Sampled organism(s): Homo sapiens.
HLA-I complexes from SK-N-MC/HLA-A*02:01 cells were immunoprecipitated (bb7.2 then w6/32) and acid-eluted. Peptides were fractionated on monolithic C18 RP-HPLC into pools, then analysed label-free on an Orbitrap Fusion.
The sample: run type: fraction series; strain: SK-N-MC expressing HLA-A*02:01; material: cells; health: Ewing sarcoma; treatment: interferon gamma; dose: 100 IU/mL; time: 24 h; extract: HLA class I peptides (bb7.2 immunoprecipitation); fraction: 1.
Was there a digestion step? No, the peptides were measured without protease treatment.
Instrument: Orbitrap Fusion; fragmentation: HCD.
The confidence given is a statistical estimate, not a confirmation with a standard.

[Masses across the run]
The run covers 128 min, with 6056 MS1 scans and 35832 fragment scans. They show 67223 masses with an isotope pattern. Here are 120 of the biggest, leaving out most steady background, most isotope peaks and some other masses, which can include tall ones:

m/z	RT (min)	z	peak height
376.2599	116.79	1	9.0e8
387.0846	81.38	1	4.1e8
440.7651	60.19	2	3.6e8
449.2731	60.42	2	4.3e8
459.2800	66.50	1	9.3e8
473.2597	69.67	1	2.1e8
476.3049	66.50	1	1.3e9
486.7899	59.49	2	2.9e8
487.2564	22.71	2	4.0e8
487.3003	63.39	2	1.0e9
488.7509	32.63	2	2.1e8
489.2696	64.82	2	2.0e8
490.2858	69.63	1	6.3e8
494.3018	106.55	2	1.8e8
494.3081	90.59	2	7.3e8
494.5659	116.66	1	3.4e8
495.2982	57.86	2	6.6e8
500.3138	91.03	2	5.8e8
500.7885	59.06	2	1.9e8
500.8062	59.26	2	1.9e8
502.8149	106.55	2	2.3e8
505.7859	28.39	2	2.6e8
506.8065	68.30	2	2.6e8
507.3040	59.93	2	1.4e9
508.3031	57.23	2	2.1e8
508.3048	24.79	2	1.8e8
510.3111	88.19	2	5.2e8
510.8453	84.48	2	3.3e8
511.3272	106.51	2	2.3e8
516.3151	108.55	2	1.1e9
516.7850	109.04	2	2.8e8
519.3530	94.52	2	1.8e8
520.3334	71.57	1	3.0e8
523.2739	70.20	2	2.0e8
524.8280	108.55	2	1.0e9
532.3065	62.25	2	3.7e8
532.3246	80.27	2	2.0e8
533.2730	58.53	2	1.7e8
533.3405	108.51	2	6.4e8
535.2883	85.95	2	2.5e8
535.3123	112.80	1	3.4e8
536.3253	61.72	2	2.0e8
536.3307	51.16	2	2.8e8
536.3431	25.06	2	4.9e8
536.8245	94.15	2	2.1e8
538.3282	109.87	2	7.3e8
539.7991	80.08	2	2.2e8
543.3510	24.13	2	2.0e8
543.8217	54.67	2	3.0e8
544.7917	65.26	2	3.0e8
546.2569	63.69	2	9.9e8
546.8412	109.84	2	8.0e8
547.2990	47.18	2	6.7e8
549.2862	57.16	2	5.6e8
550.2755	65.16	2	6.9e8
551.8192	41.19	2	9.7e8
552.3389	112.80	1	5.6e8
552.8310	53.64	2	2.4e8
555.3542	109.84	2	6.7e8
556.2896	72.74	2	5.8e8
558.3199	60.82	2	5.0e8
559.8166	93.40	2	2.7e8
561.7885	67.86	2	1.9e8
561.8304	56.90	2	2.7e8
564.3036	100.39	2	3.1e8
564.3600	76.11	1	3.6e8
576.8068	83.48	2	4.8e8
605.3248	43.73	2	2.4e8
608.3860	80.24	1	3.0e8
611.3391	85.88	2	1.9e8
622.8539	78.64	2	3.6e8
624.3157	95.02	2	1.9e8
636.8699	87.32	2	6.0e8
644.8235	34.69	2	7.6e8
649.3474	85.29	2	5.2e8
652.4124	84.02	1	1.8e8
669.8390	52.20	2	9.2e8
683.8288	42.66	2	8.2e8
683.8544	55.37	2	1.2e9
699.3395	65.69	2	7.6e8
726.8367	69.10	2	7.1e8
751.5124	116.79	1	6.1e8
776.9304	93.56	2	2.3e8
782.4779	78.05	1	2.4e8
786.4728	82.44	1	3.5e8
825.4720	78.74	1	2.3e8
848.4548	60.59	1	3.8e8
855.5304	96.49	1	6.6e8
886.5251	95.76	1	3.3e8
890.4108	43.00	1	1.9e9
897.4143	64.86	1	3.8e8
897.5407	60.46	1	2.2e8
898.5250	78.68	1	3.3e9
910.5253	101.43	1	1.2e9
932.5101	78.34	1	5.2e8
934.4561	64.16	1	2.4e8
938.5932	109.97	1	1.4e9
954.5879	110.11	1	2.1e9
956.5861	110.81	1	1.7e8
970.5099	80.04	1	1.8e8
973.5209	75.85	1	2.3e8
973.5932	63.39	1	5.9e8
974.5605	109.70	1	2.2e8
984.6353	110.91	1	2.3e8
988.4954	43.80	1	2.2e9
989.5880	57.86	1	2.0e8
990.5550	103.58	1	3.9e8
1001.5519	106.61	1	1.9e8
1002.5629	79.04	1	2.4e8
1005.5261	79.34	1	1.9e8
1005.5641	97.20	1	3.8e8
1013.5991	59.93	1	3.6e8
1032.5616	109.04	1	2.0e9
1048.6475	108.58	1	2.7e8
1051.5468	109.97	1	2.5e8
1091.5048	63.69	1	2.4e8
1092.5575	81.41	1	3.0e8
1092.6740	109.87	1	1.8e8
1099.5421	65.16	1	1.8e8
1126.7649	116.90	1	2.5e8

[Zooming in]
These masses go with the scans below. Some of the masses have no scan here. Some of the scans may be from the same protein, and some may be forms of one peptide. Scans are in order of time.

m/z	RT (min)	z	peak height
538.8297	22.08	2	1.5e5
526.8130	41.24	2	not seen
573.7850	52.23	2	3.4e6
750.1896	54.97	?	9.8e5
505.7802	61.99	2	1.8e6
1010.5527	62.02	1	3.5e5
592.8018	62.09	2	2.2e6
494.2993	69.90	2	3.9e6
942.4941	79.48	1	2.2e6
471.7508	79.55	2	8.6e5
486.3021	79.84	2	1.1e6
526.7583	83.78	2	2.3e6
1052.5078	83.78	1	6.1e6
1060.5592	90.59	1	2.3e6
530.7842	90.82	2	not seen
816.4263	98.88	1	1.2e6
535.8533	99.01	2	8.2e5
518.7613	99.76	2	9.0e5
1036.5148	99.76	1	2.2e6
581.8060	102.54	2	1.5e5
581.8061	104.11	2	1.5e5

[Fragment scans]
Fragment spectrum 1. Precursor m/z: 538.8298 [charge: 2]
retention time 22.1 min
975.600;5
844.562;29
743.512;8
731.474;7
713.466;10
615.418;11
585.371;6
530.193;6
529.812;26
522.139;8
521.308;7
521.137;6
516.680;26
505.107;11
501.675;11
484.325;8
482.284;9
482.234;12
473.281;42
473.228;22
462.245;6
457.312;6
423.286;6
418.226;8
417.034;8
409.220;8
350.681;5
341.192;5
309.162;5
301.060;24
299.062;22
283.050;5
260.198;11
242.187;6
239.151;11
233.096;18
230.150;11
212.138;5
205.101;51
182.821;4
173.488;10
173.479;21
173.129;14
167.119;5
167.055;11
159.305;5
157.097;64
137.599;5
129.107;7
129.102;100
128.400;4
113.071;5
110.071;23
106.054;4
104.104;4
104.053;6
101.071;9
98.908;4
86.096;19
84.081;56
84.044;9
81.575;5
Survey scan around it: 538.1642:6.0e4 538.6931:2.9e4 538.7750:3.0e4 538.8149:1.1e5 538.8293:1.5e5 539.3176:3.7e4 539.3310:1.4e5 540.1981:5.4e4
Fragment ions:
ion	m/z
y(2) +KL	260.198
y(5) +KVQ	615.418
y(6) +K	743.512
y(7) +T	844.562
y(8) +M	975.600
b(2) +TM	233.096
b(4) +TK	462.245
b(8)²⁺	473.281
y(2)-H2O	242.187
a(2)	205.101
internal TKKV	457.312
internal KKVQ	484.325
imm. Q-NH3	84.044
imm. K-NH3	84.081
imm. L/I	86.096
imm. Q	101.071
imm. M	104.053
Proposed peptides:
* TMTKKVQKL (99%)

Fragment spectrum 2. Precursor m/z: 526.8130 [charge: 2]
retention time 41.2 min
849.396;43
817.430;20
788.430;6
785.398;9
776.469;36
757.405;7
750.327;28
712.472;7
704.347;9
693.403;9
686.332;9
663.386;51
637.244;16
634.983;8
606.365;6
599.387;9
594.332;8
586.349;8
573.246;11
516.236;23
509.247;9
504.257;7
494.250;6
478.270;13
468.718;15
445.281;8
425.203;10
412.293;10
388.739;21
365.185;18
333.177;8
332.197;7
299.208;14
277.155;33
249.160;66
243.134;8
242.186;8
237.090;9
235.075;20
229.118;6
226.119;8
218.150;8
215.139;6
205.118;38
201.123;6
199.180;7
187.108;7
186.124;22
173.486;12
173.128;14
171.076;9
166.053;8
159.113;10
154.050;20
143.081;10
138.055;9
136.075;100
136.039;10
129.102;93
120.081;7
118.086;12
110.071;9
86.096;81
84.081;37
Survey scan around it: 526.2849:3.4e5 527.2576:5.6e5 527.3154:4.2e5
Fragment ions:
ion	m/z
y(1) +M(+15.99)	166.053
y(2) +A	237.090
y(3) +K	365.185
y(4) +I	478.270
y(5) +K	606.365
y(6) +G	663.386
y(6)²⁺	332.197
y(7) +I	776.469
y(7)²⁺	388.739
y(8)²⁺ +L	445.281
b(2) +YL	277.155
y(6)-CH4SO	599.387
y(7)-CH4SO	712.472
a(2)	249.160
internal IGK	299.208
internal LIGK	412.293
imm. K-NH3	84.081
imm. L/I	86.096
imm. Y	136.075
Proposed peptides:
* YLIGKIKAM(+15.99) (99%)

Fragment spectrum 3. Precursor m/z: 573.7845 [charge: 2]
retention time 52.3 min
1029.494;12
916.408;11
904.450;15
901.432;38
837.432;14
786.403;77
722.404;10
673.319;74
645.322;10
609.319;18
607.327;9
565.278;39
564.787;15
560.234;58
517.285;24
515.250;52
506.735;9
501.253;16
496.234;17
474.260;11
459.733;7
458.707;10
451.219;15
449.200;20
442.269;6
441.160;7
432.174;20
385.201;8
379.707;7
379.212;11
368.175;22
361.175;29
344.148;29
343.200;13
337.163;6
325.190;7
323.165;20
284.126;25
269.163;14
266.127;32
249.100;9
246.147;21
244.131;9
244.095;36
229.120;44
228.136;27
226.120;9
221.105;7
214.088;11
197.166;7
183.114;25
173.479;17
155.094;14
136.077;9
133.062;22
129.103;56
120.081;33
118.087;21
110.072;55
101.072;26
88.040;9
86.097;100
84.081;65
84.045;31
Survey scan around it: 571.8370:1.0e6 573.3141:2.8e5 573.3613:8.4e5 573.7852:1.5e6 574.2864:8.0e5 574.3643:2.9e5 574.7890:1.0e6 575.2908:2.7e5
Fragment ions:
ion	m/z
y(1) +V	118.087
y(2) +Q	246.147
y(3) +D	361.175
y(4) +I	474.260
b(3) +FM(+15.99)H	432.174
b(4) +Q	560.234
b(5) +I	673.319
b(5)²⁺	337.163
b(6) +I	786.403
b(7) +D	901.432
b(7)²⁺	451.219
b(8) +Q	1029.494
b(8)²⁺	515.250
y(2)-H2O	228.136
y(2)-NH3	229.120
y(3)-NH3	344.148
b(3)-CH4SO	368.175
b(4)-CH4SO	496.234
b(5)-CH4SO	609.319
b(6)-CH4SO	722.404
b(7)-CH4SO	837.432
b(8)-NH3²⁺	506.735
a(5)	645.322
prec-H2O²⁺	564.787
prec-NH3²⁺	565.278
internal DQ	244.095
internal HQ	266.127
internal HQI	379.212
imm. Q-NH3	84.045
imm. L/I	86.097
imm. D	88.040
imm. Q	101.072
imm. H	110.072
imm. F	120.081
Proposed peptides:
* FM(+15.99)HQIIDQV (99%)

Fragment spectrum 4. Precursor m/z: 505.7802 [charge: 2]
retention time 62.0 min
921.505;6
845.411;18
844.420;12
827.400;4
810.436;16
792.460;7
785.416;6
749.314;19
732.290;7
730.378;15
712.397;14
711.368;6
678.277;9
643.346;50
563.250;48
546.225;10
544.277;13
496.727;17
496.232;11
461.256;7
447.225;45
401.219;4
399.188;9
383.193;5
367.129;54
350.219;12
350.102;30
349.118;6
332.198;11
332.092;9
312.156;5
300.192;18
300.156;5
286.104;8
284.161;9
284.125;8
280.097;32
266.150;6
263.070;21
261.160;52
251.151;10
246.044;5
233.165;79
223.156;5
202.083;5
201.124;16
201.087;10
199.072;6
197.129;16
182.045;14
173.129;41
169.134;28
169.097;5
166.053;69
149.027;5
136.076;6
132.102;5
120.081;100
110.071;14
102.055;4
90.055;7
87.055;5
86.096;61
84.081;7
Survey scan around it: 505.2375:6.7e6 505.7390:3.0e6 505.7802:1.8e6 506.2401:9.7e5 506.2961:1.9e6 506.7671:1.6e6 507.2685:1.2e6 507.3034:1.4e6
Fragment ions:
ion	m/z
y(1) +A	90.055
y(6)	711.368
y(7) +V	810.436
b(2) +SL	201.124
b(3) +V	300.192
b(7)	792.460
b(8) +E	921.505
b(8)²⁺	461.256
y(2)-H2O	201.087
a(2)	173.129
imm. L/I	86.096
imm. E	102.055
imm. H	110.071
Proposed peptides:
* SLVLHIEEA (95%)
Probably mixed in: FLADPVSNM(+15.99) (2+, m/z 505.24): y(1) 166.053, b(2) 261.160, y(2) 280.097, b(3) 332.198, y(3) 367.129, b(4) 447.225, b(5) 544.277, y(5) 563.250, b(6) 643.346, y(6) 678.277, b(7) 730.378, y(7) 749.314, b(8) 844.420

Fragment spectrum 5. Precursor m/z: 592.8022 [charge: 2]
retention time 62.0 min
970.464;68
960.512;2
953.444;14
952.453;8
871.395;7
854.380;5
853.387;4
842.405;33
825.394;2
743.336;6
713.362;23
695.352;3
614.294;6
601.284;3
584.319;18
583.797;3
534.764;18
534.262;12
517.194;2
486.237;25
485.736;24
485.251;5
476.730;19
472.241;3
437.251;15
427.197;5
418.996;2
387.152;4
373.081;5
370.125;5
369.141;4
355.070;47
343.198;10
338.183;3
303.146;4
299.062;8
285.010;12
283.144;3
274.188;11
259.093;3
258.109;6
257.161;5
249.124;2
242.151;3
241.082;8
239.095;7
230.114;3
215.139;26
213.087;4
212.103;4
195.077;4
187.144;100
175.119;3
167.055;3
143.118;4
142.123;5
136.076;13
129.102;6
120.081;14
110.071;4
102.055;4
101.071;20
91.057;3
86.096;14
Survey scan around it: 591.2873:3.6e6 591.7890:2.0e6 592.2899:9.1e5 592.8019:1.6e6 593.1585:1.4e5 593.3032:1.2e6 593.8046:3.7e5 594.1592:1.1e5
Fragment ions:
ion	m/z
y(2) +RV	274.188
y(3) +Y	437.251
y(4) +F	584.319
y(5) +E	713.362
y(6) +E	842.405
y(7) +Q	970.464
y(7)²⁺	485.736
b(2) +TI	215.139
b(3) +Q	343.198
b(4) +E	472.241
b(5) +E	601.284
b(8)²⁺ +FYR	534.262
y(2)-NH3	257.161
y(5)-H2O	695.352
y(7)-H2O	952.453
y(7)-NH3	953.444
y(7)-H2O²⁺	476.730
a(2)	187.144
prec-H2O²⁺	583.797
internal QE-CO	230.114
internal EE-H2O	241.082
internal IQ	242.151
internal QE	258.109
internal EE	259.093
internal QEE-H2O	369.141
internal QEE	387.152
imm. L/I	86.096
imm. Q	101.071
imm. E	102.055
imm. F	120.081
imm. Y	136.076
y(7)²⁺+i	486.237
Proposed peptides:
* TIQEEFYRV (99%)

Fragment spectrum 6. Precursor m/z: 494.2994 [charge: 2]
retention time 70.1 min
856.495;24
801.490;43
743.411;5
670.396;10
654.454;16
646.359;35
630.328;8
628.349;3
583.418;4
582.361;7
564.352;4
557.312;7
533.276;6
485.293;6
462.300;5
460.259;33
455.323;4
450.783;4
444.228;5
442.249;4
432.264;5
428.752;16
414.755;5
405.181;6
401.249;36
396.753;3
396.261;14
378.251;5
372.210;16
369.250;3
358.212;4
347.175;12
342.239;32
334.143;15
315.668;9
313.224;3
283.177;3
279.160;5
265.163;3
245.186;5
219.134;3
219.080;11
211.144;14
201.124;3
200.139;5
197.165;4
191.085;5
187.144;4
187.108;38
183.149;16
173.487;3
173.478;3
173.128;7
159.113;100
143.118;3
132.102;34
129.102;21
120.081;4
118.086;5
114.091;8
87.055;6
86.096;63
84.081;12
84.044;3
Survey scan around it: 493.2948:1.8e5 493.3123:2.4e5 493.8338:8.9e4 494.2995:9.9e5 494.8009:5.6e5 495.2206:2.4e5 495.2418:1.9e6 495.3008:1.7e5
Fragment ions:
ion	m/z
y(1) +L	132.102
y(2) +L	245.186
y(3) +P	342.239
y(4) +I	455.323
y(5) +K	583.418
y(6) +A	654.454
y(7) +M(+15.99)	801.490
y(7)²⁺	401.249
y(8)²⁺ +V	450.783
b(2) +SV	187.108
b(3) +M(+15.99)	334.143
b(4) +A	405.181
b(5) +K	533.276
b(6) +I	646.359
b(7) +P	743.411
b(7)²⁺	372.210
b(8) +L	856.495
b(8)²⁺	428.752
y(1)-H2O	114.091
y(7)-CH4SO²⁺	369.250
b(6)-CH4SO	582.361
b(6)-H2O	628.349
a(2)	159.113
prec-CH4SO²⁺	462.300
prec-H2O²⁺	485.293
internal IP-CO	183.149
internal M(+15.99)A-CO	191.085
internal AK	200.139
internal IP	211.144
internal M(+15.99)A	219.080
internal AKI	313.224
internal M(+15.99)AK	347.175
internal M(+15.99)AKI	460.259
imm. K-NH3	84.081
imm. L/I	86.096
Proposed peptides:
* SVM(+15.99)AKIPLL (99%)

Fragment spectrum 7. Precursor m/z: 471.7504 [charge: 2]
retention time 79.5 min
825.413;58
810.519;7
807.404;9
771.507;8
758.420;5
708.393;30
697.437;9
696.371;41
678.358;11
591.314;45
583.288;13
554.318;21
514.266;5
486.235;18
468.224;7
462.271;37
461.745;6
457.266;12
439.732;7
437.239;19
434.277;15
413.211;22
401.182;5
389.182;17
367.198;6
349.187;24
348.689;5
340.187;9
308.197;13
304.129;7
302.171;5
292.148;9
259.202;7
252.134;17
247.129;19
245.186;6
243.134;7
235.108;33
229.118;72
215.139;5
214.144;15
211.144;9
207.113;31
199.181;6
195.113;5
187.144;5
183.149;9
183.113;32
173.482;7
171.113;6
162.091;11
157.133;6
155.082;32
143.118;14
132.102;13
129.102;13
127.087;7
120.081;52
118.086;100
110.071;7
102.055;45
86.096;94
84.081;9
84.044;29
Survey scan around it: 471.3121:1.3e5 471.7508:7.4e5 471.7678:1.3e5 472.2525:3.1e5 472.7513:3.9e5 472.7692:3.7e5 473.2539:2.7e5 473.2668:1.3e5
Fragment ions:
ion	m/z
y(1) +V	118.086
y(2) +E	247.129
y(4) +PL	457.266
y(5) +P	554.318
y(7) +PG	708.393
b(2) +FS	235.108
b(4) +PG	389.182
b(5) +P	486.235
b(6) +P	583.288
b(7) +L	696.371
b(8) +E	825.413
y(2)-H2O	229.118
b(5)-H2O	468.224
b(7)-H2O	678.358
b(8)-H2O	807.404
a(2)	207.113
internal PG-CO	127.087
internal PG	155.082
internal PL-CO	183.149
internal PP	195.113
internal PL	211.144
internal LE-CO	215.139
internal LE	243.134
internal PGP	252.134
internal PPL	308.197
internal PLE	340.187
internal PGPP	349.187
internal PPLE	437.239
internal PGPPL	462.271
internal PGPPLE	591.314
imm. E-H2O	84.044
imm. L/I	86.096
imm. E	102.055
imm. F	120.081
Proposed peptides:
* FSPGPPLEV (90%)
* QPYPPLEV (5%)

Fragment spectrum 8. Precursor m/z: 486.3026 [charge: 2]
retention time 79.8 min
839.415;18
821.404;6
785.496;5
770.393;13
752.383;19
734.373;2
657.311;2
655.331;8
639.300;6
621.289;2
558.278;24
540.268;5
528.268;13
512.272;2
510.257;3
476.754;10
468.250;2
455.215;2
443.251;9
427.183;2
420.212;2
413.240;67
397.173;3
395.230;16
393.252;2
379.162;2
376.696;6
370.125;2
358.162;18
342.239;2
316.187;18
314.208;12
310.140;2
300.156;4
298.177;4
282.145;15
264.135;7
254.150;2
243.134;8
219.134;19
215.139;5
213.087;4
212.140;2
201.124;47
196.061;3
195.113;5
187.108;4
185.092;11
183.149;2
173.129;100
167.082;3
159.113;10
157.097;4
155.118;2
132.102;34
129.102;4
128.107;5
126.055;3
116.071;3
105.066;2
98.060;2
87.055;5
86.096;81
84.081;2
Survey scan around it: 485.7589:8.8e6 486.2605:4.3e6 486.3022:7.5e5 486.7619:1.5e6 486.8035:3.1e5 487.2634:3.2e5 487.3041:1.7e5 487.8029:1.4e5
Relative to scan 6, this peptide measures about 15.99 Da lighter. The peaks in common include scan 6's b(2), y(1) and y(3). Moved by the same mass, divided by the ion's charge: scan 6's y(7) to 785.496, y(7)²⁺ to 393.252.
Fragment ions:
ion	m/z
y(1) +L	132.102
y(3) +PL	342.239
y(7)	785.496
y(7)²⁺	393.252
b(2) +SV	187.108
a(2)	159.113
imm. K-NH3	84.081
imm. L/I	86.096
Proposed peptides:
* SVMAKIPLL (60%)
Probably mixed in: SILEDPPSI (2+, m/z 485.76): b(2) 201.124, y(2) 219.134, b(3) 314.208, y(3) 316.187, y(4) 413.240, b(4) 443.251, y(5) 528.268, b(5) 558.278, b(6) 655.331, y(6) 657.311, b(7) 752.383, y(7) 770.393, b(8) 839.415

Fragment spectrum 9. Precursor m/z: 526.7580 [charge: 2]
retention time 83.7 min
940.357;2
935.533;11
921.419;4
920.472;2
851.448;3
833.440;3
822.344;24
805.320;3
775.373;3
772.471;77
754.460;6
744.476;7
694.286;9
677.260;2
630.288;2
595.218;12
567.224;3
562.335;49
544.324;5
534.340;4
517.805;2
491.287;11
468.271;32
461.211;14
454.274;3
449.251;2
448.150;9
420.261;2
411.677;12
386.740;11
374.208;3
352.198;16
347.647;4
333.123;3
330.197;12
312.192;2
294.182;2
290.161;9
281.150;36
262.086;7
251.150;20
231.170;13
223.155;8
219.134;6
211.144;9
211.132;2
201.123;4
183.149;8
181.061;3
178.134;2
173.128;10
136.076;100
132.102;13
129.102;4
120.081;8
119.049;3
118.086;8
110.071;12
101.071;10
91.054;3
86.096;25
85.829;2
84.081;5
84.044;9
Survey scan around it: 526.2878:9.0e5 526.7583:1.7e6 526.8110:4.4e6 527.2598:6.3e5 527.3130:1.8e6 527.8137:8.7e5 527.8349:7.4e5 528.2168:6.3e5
Fragment ions:
ion	m/z
y(1) +L	132.102
y(2) +V	231.170
b(2) +NM(+15.99)	262.086
b(3) +A	333.123
b(4) +D	448.150
b(5) +F	595.218
b(6) +V	694.286
b(7) +Q	822.344
b(8) +V	921.419
b(6)-CH4SO	630.288
b(6)-NH3	677.260
b(7)-NH3	805.320
a(5)	567.224
imm. Q-NH3	84.044
imm. L/I	86.096
imm. Q	101.071
imm. F	120.081
Proposed peptides:
* NM(+15.99)ADFVQVL (99%)
Probably mixed in: HLTPLPLYV (2+, m/z 526.81): y(1) 118.086, b(2) 251.150, y(2) 281.150, b(3) 352.198, b(4) 449.251, y(4) 491.287, b(5) 562.335, b(7) 772.471, b(8) 935.533

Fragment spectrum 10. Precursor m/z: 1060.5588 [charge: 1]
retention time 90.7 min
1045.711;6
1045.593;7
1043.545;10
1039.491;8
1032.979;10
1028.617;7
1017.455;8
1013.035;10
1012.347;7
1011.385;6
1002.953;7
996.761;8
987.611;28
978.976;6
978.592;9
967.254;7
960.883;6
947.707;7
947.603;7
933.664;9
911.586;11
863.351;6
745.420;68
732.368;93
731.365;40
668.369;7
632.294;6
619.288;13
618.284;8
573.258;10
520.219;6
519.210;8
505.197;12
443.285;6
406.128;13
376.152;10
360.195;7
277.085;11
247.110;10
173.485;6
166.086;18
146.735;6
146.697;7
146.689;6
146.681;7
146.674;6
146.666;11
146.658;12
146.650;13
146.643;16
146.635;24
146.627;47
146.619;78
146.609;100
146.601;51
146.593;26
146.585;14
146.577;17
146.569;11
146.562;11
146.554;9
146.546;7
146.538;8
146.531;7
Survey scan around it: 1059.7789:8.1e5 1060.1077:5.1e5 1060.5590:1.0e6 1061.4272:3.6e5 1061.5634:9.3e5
Fragment ions:
ion	m/z
y(4)	443.285
b(2) +VM(+15.99)	247.110
b(3) +E	376.152
b(4) +E	505.197
b(5) +L	618.284
b(6) +L	731.365
prec-NH3	1043.545
Proposed peptides:
* VM(+15.99)EELLPTL (90%)

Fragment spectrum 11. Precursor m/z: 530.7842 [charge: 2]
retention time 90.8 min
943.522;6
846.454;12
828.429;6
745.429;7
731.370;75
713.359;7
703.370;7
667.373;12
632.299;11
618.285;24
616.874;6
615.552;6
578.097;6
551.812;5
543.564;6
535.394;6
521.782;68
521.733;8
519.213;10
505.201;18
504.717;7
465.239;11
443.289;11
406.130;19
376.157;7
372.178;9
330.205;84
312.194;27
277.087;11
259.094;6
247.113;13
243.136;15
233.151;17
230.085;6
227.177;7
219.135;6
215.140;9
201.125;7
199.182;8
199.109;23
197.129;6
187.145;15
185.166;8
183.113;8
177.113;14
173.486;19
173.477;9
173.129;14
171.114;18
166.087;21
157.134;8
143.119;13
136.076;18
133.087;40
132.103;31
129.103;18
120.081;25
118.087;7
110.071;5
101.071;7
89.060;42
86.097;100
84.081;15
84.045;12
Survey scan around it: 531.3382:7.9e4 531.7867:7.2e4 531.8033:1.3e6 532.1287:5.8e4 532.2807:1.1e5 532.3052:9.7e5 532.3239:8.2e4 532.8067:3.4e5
The same neutral mass as scan 10, in a different charge state and at about the same time. The peaks in common include that scan's b(2), b(3), b(4), b(5), b(6) and y(4).
Fragment ions:
ion	m/z
y(1) +L	132.103
y(2) +T	233.151
y(3) +P	330.205
y(4) +L	443.289
b(2) +VM(+15.99)	247.113
b(3) +E	376.157
b(4) +E	505.201
b(5) +L	618.285
b(6) +L	731.370
b(7) +P	828.429
y(2)-H2O	215.140
y(3)-H2O	312.194
b(2)-CH4SO	183.113
b(6)-CH4SO	667.373
b(6)-H2O	713.359
a(6)	703.370
prec-H2O²⁺	521.782
internal PT-CO	171.114
internal PT	199.109
internal LL-CO	199.182
internal LL	227.177
internal EL	243.136
internal EE	259.094
internal M(+15.99)E	277.087
internal EEL	372.178
internal M(+15.99)EE	406.130
internal M(+15.99)EEL	519.213
imm. E-H2O	84.045
imm. L/I	86.097
Proposed peptides:
* VM(+15.99)EELLPTL (99%)

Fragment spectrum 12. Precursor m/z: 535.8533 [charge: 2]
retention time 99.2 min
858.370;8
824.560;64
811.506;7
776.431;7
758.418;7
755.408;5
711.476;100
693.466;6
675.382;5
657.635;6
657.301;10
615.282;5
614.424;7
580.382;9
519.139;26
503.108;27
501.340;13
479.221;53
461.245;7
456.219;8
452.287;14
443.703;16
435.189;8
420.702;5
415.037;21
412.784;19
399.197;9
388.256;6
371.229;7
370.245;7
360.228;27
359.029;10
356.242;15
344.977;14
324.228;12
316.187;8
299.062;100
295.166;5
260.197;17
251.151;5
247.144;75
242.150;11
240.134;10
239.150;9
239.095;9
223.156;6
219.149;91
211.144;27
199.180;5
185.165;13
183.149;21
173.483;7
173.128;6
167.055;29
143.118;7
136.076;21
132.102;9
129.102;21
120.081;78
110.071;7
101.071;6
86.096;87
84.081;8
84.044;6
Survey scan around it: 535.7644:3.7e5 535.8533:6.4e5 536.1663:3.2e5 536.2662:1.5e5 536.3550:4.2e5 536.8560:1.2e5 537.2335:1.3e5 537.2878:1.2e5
Fragment ions:
ion	m/z
y(1) +L	132.102
y(2) +K	260.197
y(3) +Q	388.256
y(4) +L	501.340
y(5) +I	614.424
y(6) +P	711.476
y(6)²⁺	356.242
y(7) +L	824.560
y(7)²⁺	412.784
b(2) +FV	247.144
b(3) +L	360.228
b(7)	811.506
y(3)-H2O	370.245
y(3)-NH3	371.229
a(2)	219.149
internal LP-CO	183.149
internal LP	211.144
internal LQ	242.150
internal LPI	324.228
internal PILQ	452.287
internal PILQK	580.382
imm. Q-NH3	84.044
imm. K-NH3	84.081
imm. L/I	86.096
imm. Q	101.071
imm. F	120.081
Proposed peptides:
* FVLPILQKL (99%)

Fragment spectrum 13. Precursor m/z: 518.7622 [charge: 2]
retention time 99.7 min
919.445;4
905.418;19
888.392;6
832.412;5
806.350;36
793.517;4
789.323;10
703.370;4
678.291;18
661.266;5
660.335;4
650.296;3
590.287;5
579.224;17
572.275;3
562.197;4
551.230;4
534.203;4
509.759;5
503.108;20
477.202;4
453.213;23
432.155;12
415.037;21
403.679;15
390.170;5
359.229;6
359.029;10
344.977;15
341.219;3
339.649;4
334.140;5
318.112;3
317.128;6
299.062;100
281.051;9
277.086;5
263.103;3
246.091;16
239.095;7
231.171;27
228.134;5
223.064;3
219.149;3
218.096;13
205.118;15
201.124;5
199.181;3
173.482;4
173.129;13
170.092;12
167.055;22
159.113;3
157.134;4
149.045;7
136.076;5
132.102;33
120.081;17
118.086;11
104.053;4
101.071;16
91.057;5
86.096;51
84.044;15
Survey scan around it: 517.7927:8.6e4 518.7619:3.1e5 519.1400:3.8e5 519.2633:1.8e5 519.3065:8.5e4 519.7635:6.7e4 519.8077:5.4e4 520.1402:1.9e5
Relative to scan 9, the neutral mass is about 15.99 Da lighter. Shared peaks include that scan's y(1) and y(2). Shifted by that mass: scan 9's b(2) to 246.091, b(3) to 317.128, b(4) to 432.155, b(5) to 579.224, b(6) to 678.291.
Fragment ions:
ion	m/z
y(1) +L	132.102
y(2) +V	231.171
y(3) +Q	359.229
b(2) +NM	246.091
b(3) +A	317.128
b(4) +D	432.155
b(5) +F	579.224
b(6) +V	678.291
b(7) +Q	806.350
b(8) +V	905.418
y(3)-H2O	341.219
y(6)-NH3	703.370
b(5)-NH3	562.197
b(6)-NH3	661.266
b(7)-NH3	789.323
b(8)-NH3	888.392
a(2)	218.096
a(5)	551.230
a(6)	650.296
prec-H2O²⁺	509.759
internal VQ	228.134
internal DF	263.103
internal MAD	318.112
internal ADF	334.140
imm. Q-NH3	84.044
imm. L/I	86.096
imm. Q	101.071
imm. M	104.053
imm. F	120.081
Proposed peptides:
* NMADFVQVL (99%)
Probably mixed in: SIM(+15.99)ELLESV (2+, m/z 518.77): y(1) 118.086, b(2) 201.124, y(2) 205.118, b(4) 477.202, b(5) 590.287, b(7) 832.412, b(8) 919.445

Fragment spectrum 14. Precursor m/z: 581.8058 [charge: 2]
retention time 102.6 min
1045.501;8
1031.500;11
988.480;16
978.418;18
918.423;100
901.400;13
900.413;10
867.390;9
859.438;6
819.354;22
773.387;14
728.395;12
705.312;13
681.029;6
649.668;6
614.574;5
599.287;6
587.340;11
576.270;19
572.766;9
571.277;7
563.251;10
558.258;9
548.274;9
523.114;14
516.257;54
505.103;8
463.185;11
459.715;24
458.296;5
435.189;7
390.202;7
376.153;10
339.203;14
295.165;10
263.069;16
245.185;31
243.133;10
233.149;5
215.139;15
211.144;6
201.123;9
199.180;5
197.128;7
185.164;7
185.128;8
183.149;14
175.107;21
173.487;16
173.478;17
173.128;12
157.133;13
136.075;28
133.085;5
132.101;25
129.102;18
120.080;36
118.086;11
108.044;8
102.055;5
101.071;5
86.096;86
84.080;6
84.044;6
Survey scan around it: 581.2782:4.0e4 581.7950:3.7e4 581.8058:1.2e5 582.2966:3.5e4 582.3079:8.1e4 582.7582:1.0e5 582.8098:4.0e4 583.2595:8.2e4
Fragment ions:
ion	m/z
y(1) +L	132.101
y(2) +I	245.185
y(4) +NV	458.296
y(5) +E	587.340
b(2) +SL	201.123
b(4) +M(+15.99)D	463.185
b(5) +I	576.270
b(6) +E	705.312
b(7) +N	819.354
b(8) +V	918.423
b(9) +I	1031.500
b(5)-H2O	558.258
b(8)-H2O	900.413
b(8)-NH3	901.400
a(2)	173.128
a(5)	548.274
internal M(+15.99)D	263.069
internal LM(+15.99)D	376.153
imm. E-H2O	84.044
imm. L/I	86.096
imm. E	102.055
Proposed peptides:
* SLM(+15.99)DIENVIL (99%)
Probably mixed in: ELFPIQMEGV (2+, m/z 581.80): y(1) 118.086, y(2) 175.107, b(2) 243.133, b(3) 390.202, y(4) 435.189, y(5) 563.251, b(6) 728.395, y(7) 773.387, b(7) 859.438, b(8) 988.480, b(9) 1045.501

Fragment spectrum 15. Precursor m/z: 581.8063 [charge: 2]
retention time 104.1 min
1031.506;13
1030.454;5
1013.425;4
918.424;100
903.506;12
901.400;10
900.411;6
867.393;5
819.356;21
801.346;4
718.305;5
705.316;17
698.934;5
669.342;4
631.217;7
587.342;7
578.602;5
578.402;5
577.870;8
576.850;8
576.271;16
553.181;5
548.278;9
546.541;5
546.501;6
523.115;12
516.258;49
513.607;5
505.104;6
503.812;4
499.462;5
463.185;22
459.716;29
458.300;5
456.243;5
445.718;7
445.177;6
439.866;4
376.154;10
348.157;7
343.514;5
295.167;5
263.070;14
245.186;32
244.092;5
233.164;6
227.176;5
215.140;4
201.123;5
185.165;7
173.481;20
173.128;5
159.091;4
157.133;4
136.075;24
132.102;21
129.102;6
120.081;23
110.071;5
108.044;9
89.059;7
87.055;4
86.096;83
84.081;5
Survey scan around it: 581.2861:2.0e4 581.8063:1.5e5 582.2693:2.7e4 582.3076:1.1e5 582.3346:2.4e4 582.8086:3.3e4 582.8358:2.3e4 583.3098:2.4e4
Same precursor as scan 14, but 2 min later. Recurring here: that scan's b(6), b(7), b(8), b(9), y(1), y(2), y(4) and y(5).
Fragment ions:
ion	m/z
y(1) +L	132.102
y(2) +I	245.186
y(4) +NV	458.300
y(5) +E	587.342
b(2) +SL	201.123
b(3) +M(+15.99)	348.157
b(4) +D	463.185
b(5) +I	576.271
b(6) +E	705.316
b(7) +N	819.356
b(8) +V	918.424
b(9) +I	1031.506
y(2)-H2O	227.176
b(4)-H2O	445.177
b(7)-H2O	801.346
b(8)-H2O	900.411
b(8)-NH3	901.400
a(2)	173.128
a(5)	548.278
internal EN	244.092
internal M(+15.99)D	263.070
internal LM(+15.99)D	376.154
internal IENV	456.243
imm. L/I	86.096
imm. N	87.055
Proposed peptides:
* SLM(+15.99)DIENVIL (99%)

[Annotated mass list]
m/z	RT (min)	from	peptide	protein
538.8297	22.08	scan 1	TMTKKVQKL	DDX47
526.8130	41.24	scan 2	YLIGKIKAM(+15.99)	NIBAN1
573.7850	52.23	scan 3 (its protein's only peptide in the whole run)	FM(+15.99)HQIIDQV	CLMN (rests on one peptide)
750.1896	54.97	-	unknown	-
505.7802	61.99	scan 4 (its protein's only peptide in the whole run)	SLVLHIEEA	RASA1 (rests on one peptide)
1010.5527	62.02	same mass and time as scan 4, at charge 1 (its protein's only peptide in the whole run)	SLVLHIEEA	RASA1 (rests on one peptide)
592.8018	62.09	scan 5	TIQEEFYRV	MCM6
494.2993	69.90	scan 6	SVM(+15.99)AKIPLL	RB1CC1
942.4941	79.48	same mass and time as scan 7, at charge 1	FSPGPPLEV	CDK13
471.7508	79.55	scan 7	FSPGPPLEV	CDK13
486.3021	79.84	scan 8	SVMAKIPLL (uncertain)	RB1CC1, if the peptide is right
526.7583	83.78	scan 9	NM(+15.99)ADFVQVL	CDK13
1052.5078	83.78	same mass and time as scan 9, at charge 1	NM(+15.99)ADFVQVL	CDK13
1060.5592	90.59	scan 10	VM(+15.99)EELLPTL	NIBAN1
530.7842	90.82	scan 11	VM(+15.99)EELLPTL	NIBAN1
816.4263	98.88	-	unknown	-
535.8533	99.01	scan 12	FVLPILQKL	DDX49
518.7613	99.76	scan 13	NMADFVQVL	CDK13
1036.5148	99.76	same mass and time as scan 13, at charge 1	NMADFVQVL	CDK13
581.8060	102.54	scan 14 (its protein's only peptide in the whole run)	SLM(+15.99)DIENVIL	DNAI4 (rests on one peptide)
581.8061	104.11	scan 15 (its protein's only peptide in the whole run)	SLM(+15.99)DIENVIL	DNAI4 (rests on one peptide)

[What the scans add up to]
- Scans 2, 10 and 11: 2 peptides of Protein Niban 1 (NIBAN1, Q9BZQ8). These scans cover residues 245-253 and 322-330 of its 928 residues.
- Scans 7, 9 and 13: 2 peptides of Cyclin-dependent kinase 13 (CDK13, Q14004). These scans cover residues 81-89 and 1106-1114 of its 1512 residues.